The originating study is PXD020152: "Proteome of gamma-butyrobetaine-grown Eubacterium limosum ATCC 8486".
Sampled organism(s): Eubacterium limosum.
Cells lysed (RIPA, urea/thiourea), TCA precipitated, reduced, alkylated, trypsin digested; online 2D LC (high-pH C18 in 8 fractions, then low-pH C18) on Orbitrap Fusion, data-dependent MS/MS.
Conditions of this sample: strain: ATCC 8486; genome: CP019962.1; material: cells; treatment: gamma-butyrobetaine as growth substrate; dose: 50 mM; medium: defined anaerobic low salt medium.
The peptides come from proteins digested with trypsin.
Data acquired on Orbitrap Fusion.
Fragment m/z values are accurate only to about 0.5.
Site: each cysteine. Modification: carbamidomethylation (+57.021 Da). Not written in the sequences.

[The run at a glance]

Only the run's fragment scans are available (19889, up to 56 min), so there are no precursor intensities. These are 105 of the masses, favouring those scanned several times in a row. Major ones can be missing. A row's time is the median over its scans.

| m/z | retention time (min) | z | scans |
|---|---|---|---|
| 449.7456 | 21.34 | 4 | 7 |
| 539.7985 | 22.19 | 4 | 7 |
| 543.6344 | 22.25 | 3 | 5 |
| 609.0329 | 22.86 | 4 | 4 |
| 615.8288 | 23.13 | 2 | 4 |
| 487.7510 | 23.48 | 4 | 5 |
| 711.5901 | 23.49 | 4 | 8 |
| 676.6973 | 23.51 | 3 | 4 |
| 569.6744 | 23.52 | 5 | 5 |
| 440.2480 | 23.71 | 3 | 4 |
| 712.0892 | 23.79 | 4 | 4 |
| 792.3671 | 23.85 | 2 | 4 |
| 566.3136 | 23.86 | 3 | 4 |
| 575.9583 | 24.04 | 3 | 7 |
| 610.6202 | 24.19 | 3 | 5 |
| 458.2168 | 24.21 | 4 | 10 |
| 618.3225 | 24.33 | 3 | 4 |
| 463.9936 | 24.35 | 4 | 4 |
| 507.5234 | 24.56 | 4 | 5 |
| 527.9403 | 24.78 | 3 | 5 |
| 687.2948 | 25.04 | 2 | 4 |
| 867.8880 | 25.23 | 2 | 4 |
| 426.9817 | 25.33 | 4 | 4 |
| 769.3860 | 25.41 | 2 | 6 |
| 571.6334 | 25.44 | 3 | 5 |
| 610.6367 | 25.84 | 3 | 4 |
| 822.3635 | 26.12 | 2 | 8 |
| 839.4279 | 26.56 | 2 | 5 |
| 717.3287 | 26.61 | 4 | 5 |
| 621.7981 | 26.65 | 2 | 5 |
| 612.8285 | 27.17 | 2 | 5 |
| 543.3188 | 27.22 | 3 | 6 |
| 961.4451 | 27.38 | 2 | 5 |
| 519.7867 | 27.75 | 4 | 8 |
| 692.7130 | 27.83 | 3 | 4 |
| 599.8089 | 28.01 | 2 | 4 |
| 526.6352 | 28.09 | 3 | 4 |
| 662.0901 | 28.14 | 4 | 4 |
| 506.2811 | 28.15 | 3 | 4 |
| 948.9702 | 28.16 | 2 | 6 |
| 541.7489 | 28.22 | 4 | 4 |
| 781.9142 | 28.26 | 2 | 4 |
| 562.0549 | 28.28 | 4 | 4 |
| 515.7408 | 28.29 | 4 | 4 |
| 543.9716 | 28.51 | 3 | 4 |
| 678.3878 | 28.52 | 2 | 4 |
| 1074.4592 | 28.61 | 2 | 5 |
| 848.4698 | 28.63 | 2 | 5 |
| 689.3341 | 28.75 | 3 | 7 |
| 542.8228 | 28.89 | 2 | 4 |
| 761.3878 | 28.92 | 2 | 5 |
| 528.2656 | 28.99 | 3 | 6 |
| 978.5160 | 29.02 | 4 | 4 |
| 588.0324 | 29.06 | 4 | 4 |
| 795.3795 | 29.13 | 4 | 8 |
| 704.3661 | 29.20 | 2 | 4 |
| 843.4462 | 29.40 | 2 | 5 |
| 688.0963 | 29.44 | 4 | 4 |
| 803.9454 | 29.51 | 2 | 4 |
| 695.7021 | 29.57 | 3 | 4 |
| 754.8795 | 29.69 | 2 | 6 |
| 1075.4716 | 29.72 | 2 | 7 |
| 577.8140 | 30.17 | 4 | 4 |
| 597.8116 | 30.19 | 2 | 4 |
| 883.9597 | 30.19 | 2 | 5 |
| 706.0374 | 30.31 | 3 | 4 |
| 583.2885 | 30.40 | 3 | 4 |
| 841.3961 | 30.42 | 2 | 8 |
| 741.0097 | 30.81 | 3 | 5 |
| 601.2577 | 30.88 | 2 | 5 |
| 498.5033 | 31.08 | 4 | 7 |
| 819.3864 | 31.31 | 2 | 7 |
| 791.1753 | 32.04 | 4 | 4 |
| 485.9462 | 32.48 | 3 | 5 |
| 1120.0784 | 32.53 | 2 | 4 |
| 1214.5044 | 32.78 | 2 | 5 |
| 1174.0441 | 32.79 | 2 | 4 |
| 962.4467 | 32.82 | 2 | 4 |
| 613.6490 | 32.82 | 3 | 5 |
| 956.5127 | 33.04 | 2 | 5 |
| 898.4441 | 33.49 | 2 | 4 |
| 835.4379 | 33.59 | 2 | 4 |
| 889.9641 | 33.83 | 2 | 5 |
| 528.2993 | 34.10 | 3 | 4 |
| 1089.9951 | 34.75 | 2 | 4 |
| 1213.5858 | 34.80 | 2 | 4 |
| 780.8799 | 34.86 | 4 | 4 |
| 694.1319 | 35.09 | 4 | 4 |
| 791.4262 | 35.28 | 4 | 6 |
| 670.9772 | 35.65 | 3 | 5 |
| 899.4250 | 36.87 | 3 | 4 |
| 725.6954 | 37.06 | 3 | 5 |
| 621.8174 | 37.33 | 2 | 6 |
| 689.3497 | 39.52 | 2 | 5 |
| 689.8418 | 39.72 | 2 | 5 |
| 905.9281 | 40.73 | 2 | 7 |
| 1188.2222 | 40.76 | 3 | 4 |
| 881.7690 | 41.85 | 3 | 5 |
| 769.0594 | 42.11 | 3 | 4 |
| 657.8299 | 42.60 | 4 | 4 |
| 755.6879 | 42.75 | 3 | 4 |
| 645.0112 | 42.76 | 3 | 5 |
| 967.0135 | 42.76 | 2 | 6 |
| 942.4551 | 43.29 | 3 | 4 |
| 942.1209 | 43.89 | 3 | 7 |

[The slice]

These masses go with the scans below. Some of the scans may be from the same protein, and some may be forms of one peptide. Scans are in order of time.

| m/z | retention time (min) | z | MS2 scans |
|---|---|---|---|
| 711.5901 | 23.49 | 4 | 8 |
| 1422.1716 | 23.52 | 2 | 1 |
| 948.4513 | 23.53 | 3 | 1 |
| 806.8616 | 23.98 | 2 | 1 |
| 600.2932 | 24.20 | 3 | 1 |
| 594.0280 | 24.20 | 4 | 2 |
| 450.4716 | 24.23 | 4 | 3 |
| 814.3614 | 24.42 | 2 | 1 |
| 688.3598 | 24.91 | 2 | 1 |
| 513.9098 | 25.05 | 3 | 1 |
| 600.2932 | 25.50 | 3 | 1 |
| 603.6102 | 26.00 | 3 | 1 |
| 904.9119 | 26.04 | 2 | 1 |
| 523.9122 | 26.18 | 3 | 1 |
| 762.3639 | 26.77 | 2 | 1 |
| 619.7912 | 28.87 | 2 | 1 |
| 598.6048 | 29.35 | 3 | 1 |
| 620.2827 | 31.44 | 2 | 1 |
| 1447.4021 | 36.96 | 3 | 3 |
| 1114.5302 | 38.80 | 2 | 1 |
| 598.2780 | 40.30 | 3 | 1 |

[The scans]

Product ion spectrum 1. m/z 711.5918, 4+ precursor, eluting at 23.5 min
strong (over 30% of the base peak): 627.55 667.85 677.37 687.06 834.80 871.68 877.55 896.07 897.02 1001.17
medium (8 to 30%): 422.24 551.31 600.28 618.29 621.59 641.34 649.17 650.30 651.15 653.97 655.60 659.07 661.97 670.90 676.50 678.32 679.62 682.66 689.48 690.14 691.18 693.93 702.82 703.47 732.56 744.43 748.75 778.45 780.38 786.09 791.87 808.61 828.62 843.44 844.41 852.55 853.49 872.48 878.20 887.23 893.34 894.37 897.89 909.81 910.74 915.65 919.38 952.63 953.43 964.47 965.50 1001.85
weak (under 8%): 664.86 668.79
Fragment ions:
| m/z | ion |
|---|---|
| 422.24 | y4+ |
| 649.17 | y6+ |
| 778.45 | y7+ |
| 893.34 | y8+ |
| 964.47 | y9+ |
| 744.43 | y13++ |
| 852.55 | y15++ |
| 896.07 | y16++ |
| 952.63 | y17++ |
| 1001.17 | y18++ |
| 667.85 | y18+++ |
| 834.80 | y22+++ |
| 877.55 | y23+++ |
| 600.28 | b5+ |
| 843.44 | b7+ |
| 627.55 | b16+++ |
| 871.68 | b15++ or y23-H2O+++ |
| 844.41 | b7+ isotope |
| 894.37 | y8+ isotope |
| 965.50 | y9+ isotope |
Proposed peptides:
#1 VNEKEDKPLSSEEQEHADEVQFGAK, very high, 99%
Protein: Uncharacterized protein (B2M23_10700, A0AAC9QU55)

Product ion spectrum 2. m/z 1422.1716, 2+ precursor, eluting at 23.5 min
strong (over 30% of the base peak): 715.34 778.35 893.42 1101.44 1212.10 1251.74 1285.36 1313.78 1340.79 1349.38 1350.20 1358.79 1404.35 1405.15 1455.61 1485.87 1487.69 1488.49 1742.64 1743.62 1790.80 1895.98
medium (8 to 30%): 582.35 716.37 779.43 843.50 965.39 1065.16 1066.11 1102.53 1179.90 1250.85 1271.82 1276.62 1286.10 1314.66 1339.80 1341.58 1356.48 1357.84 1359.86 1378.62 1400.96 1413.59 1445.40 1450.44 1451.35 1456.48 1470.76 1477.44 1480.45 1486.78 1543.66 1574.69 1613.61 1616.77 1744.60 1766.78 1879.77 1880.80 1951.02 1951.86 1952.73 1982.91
Same neutral mass as scan 1, in a different charge state and at about the same time. The peaks in common include scan 1's b7+, y7+ and y8+.
Fragment ions:
| m/z | ion |
|---|---|
| 778.35 | y7+ |
| 893.42 | y8+ |
| 1101.44 | y10+ |
| 1358.79 | y12+ |
| 1487.69 | y13+ |
| 1616.77 | y14+ |
| 1790.80 | y16+ |
| 1065.16 | y19++ |
| 715.34 | b6+ |
| 843.50 | b7+ |
| 1356.48 | b12+ |
| 1485.87 | b13+ |
| 1613.61 | b14+ |
| 1742.64 | b15+ |
| 1879.77 | b16+ |
| 1951.02 | b17+ |
| 1285.36 | b22++ |
| 1313.78 | b23++ |
| 1349.38 | b24++ |
| 1470.76 | y13-NH3+ |
| 1982.91 | y18-H2O+ |
| 582.35 | b5-H2O+ |
| 716.37 | b6+ isotope |
| 779.43 | y7+ isotope |
| 1102.53 | y10+ isotope |
| 1359.86 | y12+ isotope |
| 1486.78 | b13+ isotope |
| 1488.49 | y13+ isotope |
| 1743.62 | b15+ isotope |
| 1951.86 | b17+ isotope |
Proposed peptides:
#1 VNEKEDKPLSSEEQEHADEVQFGAK, very high, 99%
Protein: Uncharacterized protein (B2M23_10700, A0AAC9QU55)

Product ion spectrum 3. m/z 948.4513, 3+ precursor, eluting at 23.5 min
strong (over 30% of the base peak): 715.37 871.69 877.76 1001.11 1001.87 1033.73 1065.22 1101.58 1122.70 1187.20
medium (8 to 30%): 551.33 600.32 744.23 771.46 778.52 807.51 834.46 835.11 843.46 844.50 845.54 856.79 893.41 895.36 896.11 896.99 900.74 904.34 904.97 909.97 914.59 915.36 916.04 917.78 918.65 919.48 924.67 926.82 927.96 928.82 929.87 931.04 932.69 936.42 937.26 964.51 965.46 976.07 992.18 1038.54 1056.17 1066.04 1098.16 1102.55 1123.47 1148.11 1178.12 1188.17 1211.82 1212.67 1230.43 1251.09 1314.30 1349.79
Same neutral mass as scan 2, in a different charge state and at about the same time. The peaks in common include that scan's b6+, b7+, y7+, y8+, y10+ and y19++.
Fragment ions:
| m/z | ion |
|---|---|
| 778.52 | y7+ |
| 893.41 | y8+ |
| 964.51 | y9+ |
| 1101.58 | y10+ |
| 551.33 | y10++ |
| 896.11 | y16++ |
| 1001.11 | y18++ |
| 1065.22 | y19++ |
| 1122.70 | y20++ |
| 1187.20 | y21++ |
| 1251.09 | y22++ |
| 877.76 | y23+++ |
| 600.32 | b5+ |
| 715.37 | b6+ |
| 843.46 | b7+ |
| 807.51 | b14++ |
| 976.07 | b17++ |
| 1033.73 | b18++ |
| 1098.16 | b19++ |
| 1211.82 | b21++ |
| 871.69 | b15++ or y23-H2O+++ |
| 844.50 | b7+ isotope |
| 1102.55 | y10+ isotope |
Proposed peptides:
#1 VNEKEDKPLSSEEQEHADEVQFGAK, very high, 99%
Protein: Uncharacterized protein (B2M23_10700, A0AAC9QU55)

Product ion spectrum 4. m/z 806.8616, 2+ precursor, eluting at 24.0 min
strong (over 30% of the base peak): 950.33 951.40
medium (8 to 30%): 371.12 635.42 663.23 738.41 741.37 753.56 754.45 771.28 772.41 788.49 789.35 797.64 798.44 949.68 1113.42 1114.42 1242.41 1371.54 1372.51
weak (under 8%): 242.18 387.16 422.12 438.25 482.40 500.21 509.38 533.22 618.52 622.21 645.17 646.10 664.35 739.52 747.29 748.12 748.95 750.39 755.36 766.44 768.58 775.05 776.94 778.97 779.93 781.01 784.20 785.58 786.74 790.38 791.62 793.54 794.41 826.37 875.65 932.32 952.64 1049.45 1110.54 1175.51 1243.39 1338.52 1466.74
Fragment ions:
| m/z | ion |
|---|---|
| 438.25 | y3+ |
| 738.41 | y7+ |
| 950.33 | y9+ |
| 1113.42 | y10+ |
| 1242.41 | y11+ |
| 1371.54 | y12+ |
| 750.39 | y13++ |
| 242.18 | b2+ |
| 371.12 | b3+ |
| 500.21 | b4+ |
| 663.23 | b5+ |
| 1175.51 | b11+ |
| 1338.52 | b12+ |
| 741.37 | y13-H2O++ |
| 645.17 | b5-H2O+ |
| 646.10 | b5-NH3+ |
| 797.64 | precursor-H2O++ |
| 664.35 | b5+ isotope |
| 739.52 | y7+ isotope |
| 951.40 | y9+ isotope |
| 1114.42 | y10+ isotope |
| 1243.39 | y11+ isotope |
| 1372.51 | y12+ isotope |
Proposed peptides:
#1 LQEEYPDGGDAYQK, very high, 99%
Protein: Uncharacterized protein (B2M23_11400, A0AAC9QV54)

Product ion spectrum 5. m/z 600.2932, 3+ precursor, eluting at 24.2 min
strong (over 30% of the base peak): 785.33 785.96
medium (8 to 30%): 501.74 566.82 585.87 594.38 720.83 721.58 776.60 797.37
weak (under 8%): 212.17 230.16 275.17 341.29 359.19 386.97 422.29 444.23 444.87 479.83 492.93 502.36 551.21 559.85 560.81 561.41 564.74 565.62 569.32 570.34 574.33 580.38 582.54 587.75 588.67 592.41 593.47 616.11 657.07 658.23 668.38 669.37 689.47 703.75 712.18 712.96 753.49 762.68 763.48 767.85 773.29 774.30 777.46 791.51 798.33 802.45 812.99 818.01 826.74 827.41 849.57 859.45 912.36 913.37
Fragment ions:
| m/z | ion |
|---|---|
| 422.29 | y4+ |
| 569.32 | y5+ |
| 668.38 | y6+ |
| 797.37 | y7+ |
| 912.36 | y8+ |
| 592.41 | y10++ |
| 657.07 | y11++ |
| 720.83 | y12++ |
| 785.33 | y13++ |
| 849.57 | y14++ |
| 230.16 | b2+ |
| 359.19 | b3+ |
| 444.23 | b7++ |
| 501.74 | b8++ |
| 689.47 | b11++ |
| 791.51 | b13++ |
| 776.60 | y13-H2O++ |
| 594.38 | precursor-H2O+++ |
| 570.34 | y5+ isotope |
| 669.37 | y6+ isotope |
| 798.33 | y7+ isotope |
| 913.37 | y8+ isotope |
Proposed peptides:
#1 TKEQERDDEVFFGAK, very high, 99%
Protein: Uncharacterized protein (B2M23_10700, A0AAC9QU55)

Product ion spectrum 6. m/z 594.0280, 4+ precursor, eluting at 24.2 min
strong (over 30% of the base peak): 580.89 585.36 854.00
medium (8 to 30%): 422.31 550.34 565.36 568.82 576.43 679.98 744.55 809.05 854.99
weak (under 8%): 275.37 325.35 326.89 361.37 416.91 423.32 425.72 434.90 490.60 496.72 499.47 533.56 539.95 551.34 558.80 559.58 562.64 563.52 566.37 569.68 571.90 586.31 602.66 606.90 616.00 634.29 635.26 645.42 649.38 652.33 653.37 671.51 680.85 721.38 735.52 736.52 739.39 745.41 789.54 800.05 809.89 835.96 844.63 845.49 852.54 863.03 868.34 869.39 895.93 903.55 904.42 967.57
Relative to scan 1, this peptide measures about 470.26 Da lighter. The peaks in common include that scan's y4+, y6+, y13++, y15++ and y16++.
Fragment ions:
| m/z | ion |
|---|---|
| 422.31 | y4+ |
| 550.34 | y5+ |
| 649.38 | y6+ |
| 616.00 | y11++ |
| 679.98 | y12++ |
| 744.55 | y13++ |
| 809.05 | y14++ |
| 852.54 | y15++ |
| 568.82 | y15+++ |
| 895.93 | y16++ |
| 565.36 | b5-H2O+ |
| 652.33 | b6-H2O+ |
| 739.39 | b7-H2O+ |
| 854.00 | b15-H2O++ |
| 423.32 | y4+ isotope |
Proposed peptides:
#1 EDKPLSSEEQEHADEVQFGAK, very high, 99%
Protein: Uncharacterized protein (B2M23_10700, A0AAC9QU55)

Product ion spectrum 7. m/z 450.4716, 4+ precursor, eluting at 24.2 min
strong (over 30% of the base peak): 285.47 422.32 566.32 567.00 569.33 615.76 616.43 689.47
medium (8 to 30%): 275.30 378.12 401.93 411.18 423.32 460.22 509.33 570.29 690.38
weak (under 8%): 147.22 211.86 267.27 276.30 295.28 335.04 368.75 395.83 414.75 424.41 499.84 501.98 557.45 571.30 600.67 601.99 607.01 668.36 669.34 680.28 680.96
The same neutral mass as scan 5, in a different charge state and at about the same time. The peaks in common include that scan's b11++, y4+, y5+ and y6+.
Fragment ions:
| m/z | ion |
|---|---|
| 275.30 | y3+ |
| 422.32 | y4+ |
| 211.86 | y4++ |
| 569.33 | y5+ |
| 285.47 | y5++ |
| 668.36 | y6+ |
| 616.43 | b5+ |
| 566.32 | b9++ |
| 615.76 | b10++ |
| 411.18 | b10+++ |
| 689.47 | b11++ |
| 460.22 | b11+++ |
| 509.33 | b12+++ |
| 607.01 | b10-H2O++ |
| 423.32 | y4+ isotope |
| 570.29 | y5+ isotope |
| 669.34 | y6+ isotope |
Proposed peptides:
#1 TKEQERDDEVFFGAK, very high, 99%
Protein: Uncharacterized protein (B2M23_10700, A0AAC9QU55)

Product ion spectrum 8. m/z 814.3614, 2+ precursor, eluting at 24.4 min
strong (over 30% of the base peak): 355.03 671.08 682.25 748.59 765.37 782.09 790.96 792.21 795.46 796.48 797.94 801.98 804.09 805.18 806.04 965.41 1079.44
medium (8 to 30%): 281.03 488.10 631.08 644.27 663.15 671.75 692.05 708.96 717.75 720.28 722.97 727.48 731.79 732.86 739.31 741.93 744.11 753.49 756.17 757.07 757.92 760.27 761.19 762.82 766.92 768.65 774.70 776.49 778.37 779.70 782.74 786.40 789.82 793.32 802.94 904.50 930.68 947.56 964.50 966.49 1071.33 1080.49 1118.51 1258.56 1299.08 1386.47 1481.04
Fragment ions:
| m/z | ion |
|---|---|
| 682.25 | y6+ |
| 739.31 | y7+ |
| 965.41 | y9+ |
| 1386.47 | y12+ |
| 757.92 | y13++ |
| 663.15 | b5+ |
| 760.27 | b6+ |
| 1118.51 | b10+ |
| 966.49 | y9+ isotope |
Proposed peptides:
#1 LQEEYPEGGDAYQ(+0.98)K, high, 95%
Protein: a variant or close relative of Uncharacterized protein (B2M23_11400, A0AAC9QV54)

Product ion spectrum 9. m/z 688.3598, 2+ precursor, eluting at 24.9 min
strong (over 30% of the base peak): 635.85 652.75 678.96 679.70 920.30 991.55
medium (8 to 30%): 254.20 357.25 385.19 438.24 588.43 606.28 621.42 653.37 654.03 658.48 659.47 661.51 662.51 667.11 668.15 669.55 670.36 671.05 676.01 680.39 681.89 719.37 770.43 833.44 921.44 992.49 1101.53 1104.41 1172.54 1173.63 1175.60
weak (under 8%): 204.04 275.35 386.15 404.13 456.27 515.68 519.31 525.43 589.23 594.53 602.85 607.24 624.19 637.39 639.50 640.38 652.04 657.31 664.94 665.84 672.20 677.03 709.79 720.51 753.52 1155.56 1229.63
Fragment ions:
| m/z | ion |
|---|---|
| 204.04 | y2+ |
| 275.35 | y3+ |
| 404.13 | y4+ |
| 519.31 | y5+ |
| 606.28 | y6+ |
| 719.37 | y7+ |
| 833.44 | y8+ |
| 920.30 | y9+ |
| 991.55 | y10+ |
| 1175.60 | y12+ |
| 588.43 | y12++ |
| 385.19 | b4+ |
| 456.27 | b5+ |
| 657.31 | b7+ |
| 770.43 | b8+ |
| 1101.53 | b11+ |
| 1172.54 | b12+ |
| 1229.63 | b13+ |
| 254.20 | b3-H2O+ |
| 438.24 | b5-H2O+ |
| 525.43 | b6-H2O+ |
| 753.52 | b8-NH3+ |
| 1155.56 | b12-NH3+ |
| 357.25 | a4+ |
| 678.96 | precursor-H2O++ |
| 607.24 | y6+ isotope |
| 720.51 | y7+ isotope |
| 921.44 | y9+ isotope |
| 992.49 | y10+ isotope |
Proposed peptides:
#1 VTAIASNLSDEAGK, very high, 99%
Protein: PHP domain-containing protein (B2M23_13265, A0AAC9QVE8)

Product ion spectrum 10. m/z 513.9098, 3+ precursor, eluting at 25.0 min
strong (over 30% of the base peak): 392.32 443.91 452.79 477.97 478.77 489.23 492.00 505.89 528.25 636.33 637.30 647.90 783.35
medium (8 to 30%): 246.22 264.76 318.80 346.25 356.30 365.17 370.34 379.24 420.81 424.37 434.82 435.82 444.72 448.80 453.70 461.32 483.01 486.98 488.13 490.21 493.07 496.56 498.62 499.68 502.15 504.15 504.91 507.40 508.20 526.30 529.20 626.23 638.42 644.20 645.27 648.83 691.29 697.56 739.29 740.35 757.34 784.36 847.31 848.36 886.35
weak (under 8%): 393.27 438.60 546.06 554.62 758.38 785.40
Fragment ions:
| m/z | ion |
|---|---|
| 246.22 | y2+ |
| 489.23 | y5+ |
| 636.33 | y6+ |
| 318.80 | y6++ |
| 783.35 | y7+ |
| 392.32 | y7++ |
| 448.80 | y8++ |
| 644.20 | b5+ |
| 757.34 | b6+ |
| 379.24 | b6++ |
| 452.79 | b7++ |
| 526.30 | b8++ |
| 554.62 | b9++ |
| 647.90 | b11++ |
| 626.23 | b5-H2O+ |
| 739.29 | b6-H2O+ |
| 886.35 | b7-H2O+ |
| 443.91 | b7-H2O++ |
| 490.21 | y5+ isotope |
| 637.30 | y6+ isotope |
| 645.27 | b5+ isotope |
| 758.38 | b6+ isotope |
| 784.36 | y7+ isotope |
Proposed peptides:
#1 ERNDEIM(+15.99)FGADVK, very high, 99%
Protein: Uncharacterized protein (B2M23_10700, A0AAC9QU55)

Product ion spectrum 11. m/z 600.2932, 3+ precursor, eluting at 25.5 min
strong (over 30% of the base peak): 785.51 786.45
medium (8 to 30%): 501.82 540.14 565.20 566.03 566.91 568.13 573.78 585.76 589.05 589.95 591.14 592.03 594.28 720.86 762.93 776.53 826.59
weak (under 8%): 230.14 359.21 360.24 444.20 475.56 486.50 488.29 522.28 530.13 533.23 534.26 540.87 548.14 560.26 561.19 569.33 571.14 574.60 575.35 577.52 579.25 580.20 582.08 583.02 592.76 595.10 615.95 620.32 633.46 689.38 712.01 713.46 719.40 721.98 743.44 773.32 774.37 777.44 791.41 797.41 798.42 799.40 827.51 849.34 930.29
Same precursor as scan 5. Recurring here: scan 5's b2+, b3+, b8++, b11++, b13++, y7+, y12++ and y13++.
Fragment ions:
| m/z | ion |
|---|---|
| 797.41 | y7+ |
| 720.86 | y12++ |
| 785.51 | y13++ |
| 230.14 | b2+ |
| 359.21 | b3+ |
| 501.82 | b8++ |
| 689.38 | b11++ |
| 762.93 | b12++ |
| 791.41 | b13++ |
| 776.53 | y13-H2O++ |
| 594.28 | precursor-H2O+++ |
Proposed peptides:
#1 TKEQERDDEVFFGAK, very high, 99%
Protein: Uncharacterized protein (B2M23_10700, A0AAC9QU55)

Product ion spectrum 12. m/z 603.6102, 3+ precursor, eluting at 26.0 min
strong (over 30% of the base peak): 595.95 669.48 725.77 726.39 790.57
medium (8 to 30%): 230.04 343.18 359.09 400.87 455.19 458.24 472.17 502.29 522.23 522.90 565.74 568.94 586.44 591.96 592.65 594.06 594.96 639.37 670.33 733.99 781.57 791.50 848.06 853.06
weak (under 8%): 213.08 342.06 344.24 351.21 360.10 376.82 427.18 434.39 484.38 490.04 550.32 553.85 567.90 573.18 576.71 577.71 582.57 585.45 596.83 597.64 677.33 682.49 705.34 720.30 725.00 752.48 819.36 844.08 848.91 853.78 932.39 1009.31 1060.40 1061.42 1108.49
Fragment ions:
| m/z | ion |
|---|---|
| 343.18 | y3+ |
| 458.24 | y4+ |
| 573.18 | y5+ |
| 351.21 | y6++ |
| 400.87 | y7++ |
| 522.23 | y10++ |
| 595.95 | y11++ |
| 669.48 | y12++ |
| 725.77 | y13++ |
| 790.57 | y14++ |
| 848.06 | y15++ |
| 565.74 | y15+++ |
| 230.04 | b2+ |
| 359.09 | b3+ |
| 472.17 | b4+ |
| 1009.31 | b9+ |
| 1108.49 | b10+ |
| 733.99 | b13++ |
| 213.08 | b2-NH3+ |
| 455.19 | b4-NH3+ |
| 360.10 | b3+ isotope |
Proposed peptides:
#1 NDEIM(+15.99)FGADVKDDPAR, very high, 99%
Protein: Uncharacterized protein (B2M23_10700, A0AAC9QU55)

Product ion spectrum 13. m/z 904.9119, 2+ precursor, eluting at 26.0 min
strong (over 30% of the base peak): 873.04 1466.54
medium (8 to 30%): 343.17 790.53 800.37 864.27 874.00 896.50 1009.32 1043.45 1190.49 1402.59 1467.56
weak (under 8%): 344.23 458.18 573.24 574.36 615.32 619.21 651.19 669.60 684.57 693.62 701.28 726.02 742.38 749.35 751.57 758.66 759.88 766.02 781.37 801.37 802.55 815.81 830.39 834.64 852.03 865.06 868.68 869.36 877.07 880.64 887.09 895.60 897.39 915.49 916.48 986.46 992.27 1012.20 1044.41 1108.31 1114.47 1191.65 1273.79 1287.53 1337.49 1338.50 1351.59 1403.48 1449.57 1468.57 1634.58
Same neutral mass as scan 12, at another charge and at about the same time. Recurring here: scan 12's b9+, b10+, y3+, y4+, y5+ and y14++.
Fragment ions:
| m/z | ion |
|---|---|
| 343.17 | y3+ |
| 458.18 | y4+ |
| 573.24 | y5+ |
| 701.28 | y6+ |
| 800.37 | y7+ |
| 915.49 | y8+ |
| 986.46 | y9+ |
| 1043.45 | y10+ |
| 1190.49 | y11+ |
| 1337.49 | y12+ |
| 790.53 | y14++ |
| 619.21 | b5+ |
| 1009.32 | b9+ |
| 1108.31 | b10+ |
| 1351.59 | b12+ |
| 1466.54 | b13+ |
| 1634.58 | b15+ |
| 749.35 | b6-NH3+ |
| 992.27 | b9-NH3+ |
| 1449.57 | b13-NH3+ |
| 801.37 | y7+ isotope |
| 916.48 | y8+ isotope |
| 1044.41 | y10+ isotope |
| 1191.65 | y11+ isotope |
| 1338.50 | y12+ isotope |
| 1467.56 | b13+ isotope |
Proposed peptides:
#1 NDEIM(+15.99)FGADVKDDPAR, very high, 99%
Protein: Uncharacterized protein (B2M23_10700, A0AAC9QU55)

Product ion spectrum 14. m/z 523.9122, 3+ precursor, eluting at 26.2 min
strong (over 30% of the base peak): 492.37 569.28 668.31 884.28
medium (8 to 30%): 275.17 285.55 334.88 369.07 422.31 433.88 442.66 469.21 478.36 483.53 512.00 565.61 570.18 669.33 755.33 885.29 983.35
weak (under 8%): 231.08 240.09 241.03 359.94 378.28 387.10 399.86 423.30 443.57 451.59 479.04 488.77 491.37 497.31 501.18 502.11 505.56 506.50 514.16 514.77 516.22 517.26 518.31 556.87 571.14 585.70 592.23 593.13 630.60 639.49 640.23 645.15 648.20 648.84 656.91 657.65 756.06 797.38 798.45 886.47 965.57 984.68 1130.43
Relative to scan 7, the neutral mass is about 229.14 Da lighter. The peaks in common include scan 7's y3+, y4+, y5+, y5++ and y6+. Shifted by that mass, divided by the ion's charge: that scan's b10++ to 501.18 (b8++ here).
Fragment ions:
| m/z | ion |
|---|---|
| 275.17 | y3+ |
| 422.31 | y4+ |
| 569.28 | y5+ |
| 285.55 | y5++ |
| 668.31 | y6+ |
| 334.88 | y6++ |
| 797.38 | y7+ |
| 514.16 | y9++ |
| 592.23 | y10++ |
| 656.91 | y11++ |
| 501.18 | b8++ |
| 240.09 | b2-H2O+ |
| 369.07 | b3-H2O+ |
| 640.23 | b5-H2O+ |
| 755.33 | b6-H2O+ |
| 884.28 | b7-H2O+ |
| 442.66 | b7-H2O++ |
| 983.35 | b8-H2O+ |
| 492.37 | b8-H2O++ |
| 1130.43 | b9-H2O+ |
| 565.61 | b9-H2O++ |
| 423.30 | y4+ isotope |
| 570.18 | y5+ isotope |
| 669.33 | y6+ isotope |
| 885.29 | b7-H2O+ isotope |
Proposed peptides:
#1 EQERDDEVFFGAK, very high, 99%
Protein: Uncharacterized protein (B2M23_10700, A0AAC9QU55)

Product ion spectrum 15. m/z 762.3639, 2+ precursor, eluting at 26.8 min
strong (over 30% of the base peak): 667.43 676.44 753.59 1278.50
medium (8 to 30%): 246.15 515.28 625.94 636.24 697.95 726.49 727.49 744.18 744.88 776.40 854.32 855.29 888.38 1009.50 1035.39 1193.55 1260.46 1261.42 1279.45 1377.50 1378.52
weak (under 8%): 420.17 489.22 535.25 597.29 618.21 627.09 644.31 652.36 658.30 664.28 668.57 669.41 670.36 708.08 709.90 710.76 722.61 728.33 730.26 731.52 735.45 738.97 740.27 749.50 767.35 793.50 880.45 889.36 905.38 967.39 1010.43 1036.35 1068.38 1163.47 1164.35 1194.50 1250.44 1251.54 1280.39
Compared with scan 10, this peptide measures about 15.99 Da lighter. Shared peaks include that scan's b5+, y2+, y5+ and y6+. Moved by the same mass: scan 10's y7+ to 767.35.
Fragment ions:
| m/z | ion |
|---|---|
| 246.15 | y2+ |
| 489.22 | y5+ |
| 636.24 | y6+ |
| 767.35 | y7+ |
| 880.45 | y8+ |
| 1009.50 | y9+ |
| 697.95 | y12++ |
| 515.28 | b4+ |
| 644.31 | b5+ |
| 888.38 | b7+ |
| 1035.39 | b8+ |
| 1163.47 | b10+ |
| 1278.50 | b11+ |
| 1377.50 | b12+ |
| 618.21 | y6-H2O+ |
| 740.27 | b6-NH3+ |
| 1260.46 | b11-H2O+ |
| 753.59 | precursor-H2O++ |
| 889.36 | b7+ isotope |
| 1010.43 | y9+ isotope |
| 1036.35 | b8+ isotope |
| 1164.35 | b10+ isotope |
| 1261.42 | b11-H2O+ isotope |
| 1279.45 | b11+ isotope |
| 1378.52 | b12+ isotope |
Proposed peptides:
#1 ERNDEIMFGADVK, very high, 99%
Protein: Uncharacterized protein (B2M23_10700, A0AAC9QU55)

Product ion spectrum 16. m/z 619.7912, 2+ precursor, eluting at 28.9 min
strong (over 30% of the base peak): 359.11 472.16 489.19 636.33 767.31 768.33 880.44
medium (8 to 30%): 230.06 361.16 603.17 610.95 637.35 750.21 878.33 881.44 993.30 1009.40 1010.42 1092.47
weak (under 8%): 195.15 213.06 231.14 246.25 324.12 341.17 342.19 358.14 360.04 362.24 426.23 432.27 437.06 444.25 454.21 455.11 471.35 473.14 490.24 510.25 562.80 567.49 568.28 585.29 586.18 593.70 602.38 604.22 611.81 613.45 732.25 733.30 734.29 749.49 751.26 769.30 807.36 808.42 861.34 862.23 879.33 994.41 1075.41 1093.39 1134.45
Compared with scan 15, this peptide measures about 285.15 Da lighter. Recurring here: that scan's y2+, y5+, y6+, y7+, y8+ and y9+. Shifted by that mass: scan 15's b4+ to 230.06 (b2+ here), b5+ to 359.11 (b3+ here), b7+ to 603.17 (b5+ here), b8+ to 750.21 (b6+ here), b10+ to 878.33 (b8+ here).
Fragment ions:
| m/z | ion |
|---|---|
| 246.25 | y2+ |
| 361.16 | y3+ |
| 432.27 | y4+ |
| 489.19 | y5+ |
| 636.33 | y6+ |
| 767.31 | y7+ |
| 880.44 | y8+ |
| 1009.40 | y9+ |
| 562.80 | y10++ |
| 230.06 | b2+ |
| 359.11 | b3+ |
| 472.16 | b4+ |
| 603.17 | b5+ |
| 750.21 | b6+ |
| 807.36 | b7+ |
| 878.33 | b8+ |
| 993.30 | b9+ |
| 1092.47 | b10+ |
| 213.06 | b2-NH3+ |
| 341.17 | b3-H2O+ |
| 455.11 | b4-NH3+ |
| 585.29 | b5-H2O+ |
| 586.18 | b5-NH3+ |
| 732.25 | b6-H2O+ |
| 733.30 | b6-NH3+ |
| 861.34 | b8-NH3+ |
| 444.25 | a4+ |
| 610.95 | precursor-H2O++ |
| 360.04 | b3+ isotope |
| 362.24 | y3+ isotope |
| 473.14 | b4+ isotope |
| 490.24 | y5+ isotope |
| 604.22 | b5+ isotope |
| 637.35 | y6+ isotope |
| 734.29 | b6-NH3+ isotope |
| 751.26 | b6+ isotope |
| 768.33 | y7+ isotope |
| 808.42 | b7+ isotope |
| 862.23 | b8-NH3+ isotope |
| 879.33 | b8+ isotope |
| 881.44 | y8+ isotope |
| 994.41 | b9+ isotope |
| 1010.42 | y9+ isotope |
| 1093.39 | b10+ isotope |
Proposed peptides:
#1 NDEIMFGADVK, very high, 99%
Protein: Uncharacterized protein (B2M23_10700, A0AAC9QU55)

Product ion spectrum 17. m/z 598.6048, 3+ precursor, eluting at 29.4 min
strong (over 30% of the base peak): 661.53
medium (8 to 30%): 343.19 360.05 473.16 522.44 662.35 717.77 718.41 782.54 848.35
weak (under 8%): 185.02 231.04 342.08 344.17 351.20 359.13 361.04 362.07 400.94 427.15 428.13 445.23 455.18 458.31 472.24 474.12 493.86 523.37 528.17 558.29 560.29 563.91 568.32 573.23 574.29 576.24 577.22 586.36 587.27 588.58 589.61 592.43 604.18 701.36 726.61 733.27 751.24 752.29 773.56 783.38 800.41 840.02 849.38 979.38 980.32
Against scan 12, this peptide measures about 15.02 Da lighter. The peaks in common include scan 12's y3+, y5+ and y10++. Moved by the same mass, divided by the ion's charge: that scan's y12++ to 661.53.
Fragment ions:
| m/z | ion |
|---|---|
| 343.19 | y3+ |
| 573.23 | y5+ |
| 493.86 | y9++ |
| 522.44 | y10++ |
| 661.53 | y12++ |
| 782.54 | y14++ |
| 840.02 | y15++ |
| 231.04 | b2+ |
| 360.05 | b3+ |
| 473.16 | b4+ |
| 751.24 | b6+ |
| 342.08 | b3-H2O+ |
| 455.18 | b4-H2O+ |
| 576.24 | a5+ |
| 361.04 | b3+ isotope |
| 474.12 | b4+ isotope |
| 574.29 | y5+ isotope |
| 752.29 | b6+ isotope |
Proposed peptides:
#1 N(+0.98)DEIMFGADVKDDPAR, very high, 98%
Protein: Uncharacterized protein (B2M23_10700, A0AAC9QU55)

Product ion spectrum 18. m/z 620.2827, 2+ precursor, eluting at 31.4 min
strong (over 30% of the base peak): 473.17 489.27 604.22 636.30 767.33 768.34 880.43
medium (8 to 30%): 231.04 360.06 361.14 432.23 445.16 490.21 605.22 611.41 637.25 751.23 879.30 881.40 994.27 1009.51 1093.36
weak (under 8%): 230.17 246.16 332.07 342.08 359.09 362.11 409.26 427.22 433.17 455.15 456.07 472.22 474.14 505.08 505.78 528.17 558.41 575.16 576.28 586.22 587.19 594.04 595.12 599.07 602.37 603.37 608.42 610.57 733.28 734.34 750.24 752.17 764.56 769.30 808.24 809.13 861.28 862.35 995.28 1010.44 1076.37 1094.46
Against scan 16, this peptide measures about 0.98 Da heavier. The peaks in common include scan 16's y2+, y3+, y4+, y5+, y6+, y7+, y8+ and y9+.
Fragment ions:
| m/z | ion |
|---|---|
| 246.16 | y2+ |
| 361.14 | y3+ |
| 432.23 | y4+ |
| 489.27 | y5+ |
| 636.30 | y6+ |
| 767.33 | y7+ |
| 880.43 | y8+ |
| 1009.51 | y9+ |
| 231.04 | b2+ |
| 360.06 | b3+ |
| 473.17 | b4+ |
| 604.22 | b5+ |
| 751.23 | b6+ |
| 808.24 | b7+ |
| 879.30 | b8+ |
| 994.27 | b9+ |
| 1093.36 | b10+ |
| 472.22 | y5-NH3+ |
| 750.24 | y7-NH3+ |
| 342.08 | b3-H2O+ |
| 455.15 | b4-H2O+ |
| 586.22 | b5-H2O+ |
| 733.28 | b6-H2O+ |
| 861.28 | b8-H2O+ |
| 1076.37 | b10-NH3+ |
| 332.07 | a3+ |
| 445.16 | a4+ |
| 576.28 | a5+ |
| 611.41 | precursor-H2O++ |
| 362.11 | y3+ isotope |
| 433.17 | y4+ isotope |
| 474.14 | b4+ isotope |
| 490.21 | y5+ isotope |
| 605.22 | b5+ isotope |
| 637.25 | y6+ isotope |
| 752.17 | b6+ isotope |
| 768.34 | y7+ isotope |
| 809.13 | b7+ isotope |
| 881.40 | y8+ isotope |
| 995.28 | b9+ isotope |
| 1010.44 | y9+ isotope |
| 1094.46 | b10+ isotope |
Proposed peptides:
#1 N(+0.98)DEIMFGADVK, very high, 98%
Protein: Uncharacterized protein (B2M23_10700, A0AAC9QU55)

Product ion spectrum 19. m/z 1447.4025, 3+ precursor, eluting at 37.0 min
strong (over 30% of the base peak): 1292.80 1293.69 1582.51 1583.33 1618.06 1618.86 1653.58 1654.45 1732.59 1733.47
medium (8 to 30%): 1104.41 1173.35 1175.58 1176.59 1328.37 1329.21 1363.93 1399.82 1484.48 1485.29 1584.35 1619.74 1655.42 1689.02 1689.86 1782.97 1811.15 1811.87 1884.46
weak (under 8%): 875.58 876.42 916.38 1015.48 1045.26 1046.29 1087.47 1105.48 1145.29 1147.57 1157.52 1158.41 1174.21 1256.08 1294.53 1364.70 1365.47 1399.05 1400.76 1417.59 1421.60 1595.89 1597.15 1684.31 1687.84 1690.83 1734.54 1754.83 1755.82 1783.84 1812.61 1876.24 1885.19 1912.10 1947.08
Fragment ions: none made
Proposed peptides: unknown

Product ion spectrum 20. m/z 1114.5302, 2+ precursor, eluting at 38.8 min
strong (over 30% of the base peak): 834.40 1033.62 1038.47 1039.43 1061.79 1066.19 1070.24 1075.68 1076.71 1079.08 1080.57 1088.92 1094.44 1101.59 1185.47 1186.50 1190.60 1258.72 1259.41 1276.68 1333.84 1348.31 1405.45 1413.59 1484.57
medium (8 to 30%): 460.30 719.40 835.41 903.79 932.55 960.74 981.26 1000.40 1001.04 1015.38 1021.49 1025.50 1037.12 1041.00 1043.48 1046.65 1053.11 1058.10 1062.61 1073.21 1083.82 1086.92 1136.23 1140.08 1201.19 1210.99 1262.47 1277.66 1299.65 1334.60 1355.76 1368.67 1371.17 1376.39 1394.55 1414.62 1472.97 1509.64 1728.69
Fragment ions:
| m/z | ion |
|---|---|
| 460.30 | y4+ |
| 719.40 | y6+ |
| 834.40 | y7+ |
| 1038.47 | y9+ |
| 1185.47 | y10+ |
| 1413.59 | y12+ |
| 1484.57 | y13+ |
| 1728.69 | y15+ |
| 1058.10 | y19++ |
| 1043.48 | b10+ |
| 1190.60 | b11+ |
| 1394.55 | b13+ |
| 1509.64 | b14+ |
| 1021.49 | y9-NH3+ |
| 1025.50 | b10-H2O+ |
| 835.41 | y7+ isotope |
| 1039.43 | y9+ isotope |
| 1414.62 | y12+ isotope |
Proposed peptides:
#1 ISSVIDEADLFGFDMQGEVR, very high, 99%
Protein: PHP domain-containing protein (B2M23_13265, A0AAC9QVE8)

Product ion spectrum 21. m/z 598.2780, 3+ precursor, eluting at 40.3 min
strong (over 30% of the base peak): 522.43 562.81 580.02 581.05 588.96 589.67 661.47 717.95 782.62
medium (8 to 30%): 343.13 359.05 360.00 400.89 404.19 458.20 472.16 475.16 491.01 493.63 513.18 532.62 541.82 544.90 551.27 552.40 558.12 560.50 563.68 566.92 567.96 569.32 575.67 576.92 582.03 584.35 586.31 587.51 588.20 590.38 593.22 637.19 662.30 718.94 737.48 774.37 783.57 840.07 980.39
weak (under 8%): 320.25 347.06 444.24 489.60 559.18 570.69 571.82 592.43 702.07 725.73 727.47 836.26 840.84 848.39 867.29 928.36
Compared with scan 17, the neutral mass is about 0.98 Da lighter. Recurring here: scan 17's y3+, y9++, y10++, y12++, y14++ and y15++.
Fragment ions:
| m/z | ion |
|---|---|
| 343.13 | y3+ |
| 400.89 | y7++ |
| 493.63 | y9++ |
| 522.43 | y10++ |
| 661.47 | y12++ |
| 717.95 | y13++ |
| 782.62 | y14++ |
| 840.07 | y15++ |
| 560.50 | y15+++ |
| 359.05 | b3+ |
| 472.16 | b4+ |
| 725.73 | b13++ |
| 774.37 | b14++ |
| 444.24 | a4+ |
| 458.20 | y4+ or y8++ |
| 592.43 | precursor-H2O+++ |
Proposed peptides:
#1 NDEIMFGADVKDDPAR, very high, 99%
Protein: Uncharacterized protein (B2M23_10700, A0AAC9QU55)

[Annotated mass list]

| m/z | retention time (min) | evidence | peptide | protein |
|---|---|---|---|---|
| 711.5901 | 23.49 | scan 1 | VNEKEDKPLSSEEQEHADEVQFGAK | Uncharacterized protein (A0AAC9QU55) |
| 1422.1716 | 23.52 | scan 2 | VNEKEDKPLSSEEQEHADEVQFGAK | Uncharacterized protein (A0AAC9QU55) |
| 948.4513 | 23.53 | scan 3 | VNEKEDKPLSSEEQEHADEVQFGAK | Uncharacterized protein (A0AAC9QU55) |
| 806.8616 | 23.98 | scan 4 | LQEEYPDGGDAYQK | Uncharacterized protein (A0AAC9QV54) |
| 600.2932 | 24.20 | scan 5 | TKEQERDDEVFFGAK | Uncharacterized protein (A0AAC9QU55) |
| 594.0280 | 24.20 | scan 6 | EDKPLSSEEQEHADEVQFGAK | Uncharacterized protein (A0AAC9QU55) |
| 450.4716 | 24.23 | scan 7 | TKEQERDDEVFFGAK | Uncharacterized protein (A0AAC9QU55) |
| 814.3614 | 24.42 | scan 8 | LQEEYPEGGDAYQ(+0.98)K | a variant or close relative of Uncharacterized protein (A0AAC9QV54) |
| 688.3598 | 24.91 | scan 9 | VTAIASNLSDEAGK | PHP domain-containing protein (A0AAC9QVE8) |
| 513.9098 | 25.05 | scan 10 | ERNDEIM(+15.99)FGADVK | Uncharacterized protein (A0AAC9QU55) |
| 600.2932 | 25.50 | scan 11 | TKEQERDDEVFFGAK | Uncharacterized protein (A0AAC9QU55) |
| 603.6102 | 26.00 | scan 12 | NDEIM(+15.99)FGADVKDDPAR | Uncharacterized protein (A0AAC9QU55) |
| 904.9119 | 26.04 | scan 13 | NDEIM(+15.99)FGADVKDDPAR | Uncharacterized protein (A0AAC9QU55) |
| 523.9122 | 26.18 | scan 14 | EQERDDEVFFGAK | Uncharacterized protein (A0AAC9QU55) |
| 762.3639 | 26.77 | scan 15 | ERNDEIMFGADVK | Uncharacterized protein (A0AAC9QU55) |
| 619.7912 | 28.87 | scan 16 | NDEIMFGADVK | Uncharacterized protein (A0AAC9QU55) |
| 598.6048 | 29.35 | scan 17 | N(+0.98)DEIMFGADVKDDPAR | Uncharacterized protein (A0AAC9QU55) |
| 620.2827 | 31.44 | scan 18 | N(+0.98)DEIMFGADVK | Uncharacterized protein (A0AAC9QU55) |
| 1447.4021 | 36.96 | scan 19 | unlabelled | - |
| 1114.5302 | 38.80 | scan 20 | ISSVIDEADLFGFDMQGEVR | PHP domain-containing protein (A0AAC9QVE8) |
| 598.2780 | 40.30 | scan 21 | NDEIMFGADVKDDPAR | Uncharacterized protein (A0AAC9QU55) |

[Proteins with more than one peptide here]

- Scans 1, 2, 3, 5, 6, 7, 10, 11, 12, 13, 14, 15, 16, 17, 18 and 21: 7 peptides of Uncharacterized protein (B2M23_10700, A0AAC9QU55). These scans cover residues 7-24 and 29-68 of its 71 residues.
- Scans 4 and 8: 2 peptides of Uncharacterized protein (B2M23_11400, A0AAC9QV54) or of its close relatives.
- Scans 9 and 20: 2 peptides of PHP domain-containing protein (B2M23_13265, A0AAC9QVE8). These scans cover residues 123-136 and 356-375 of its 808 residues.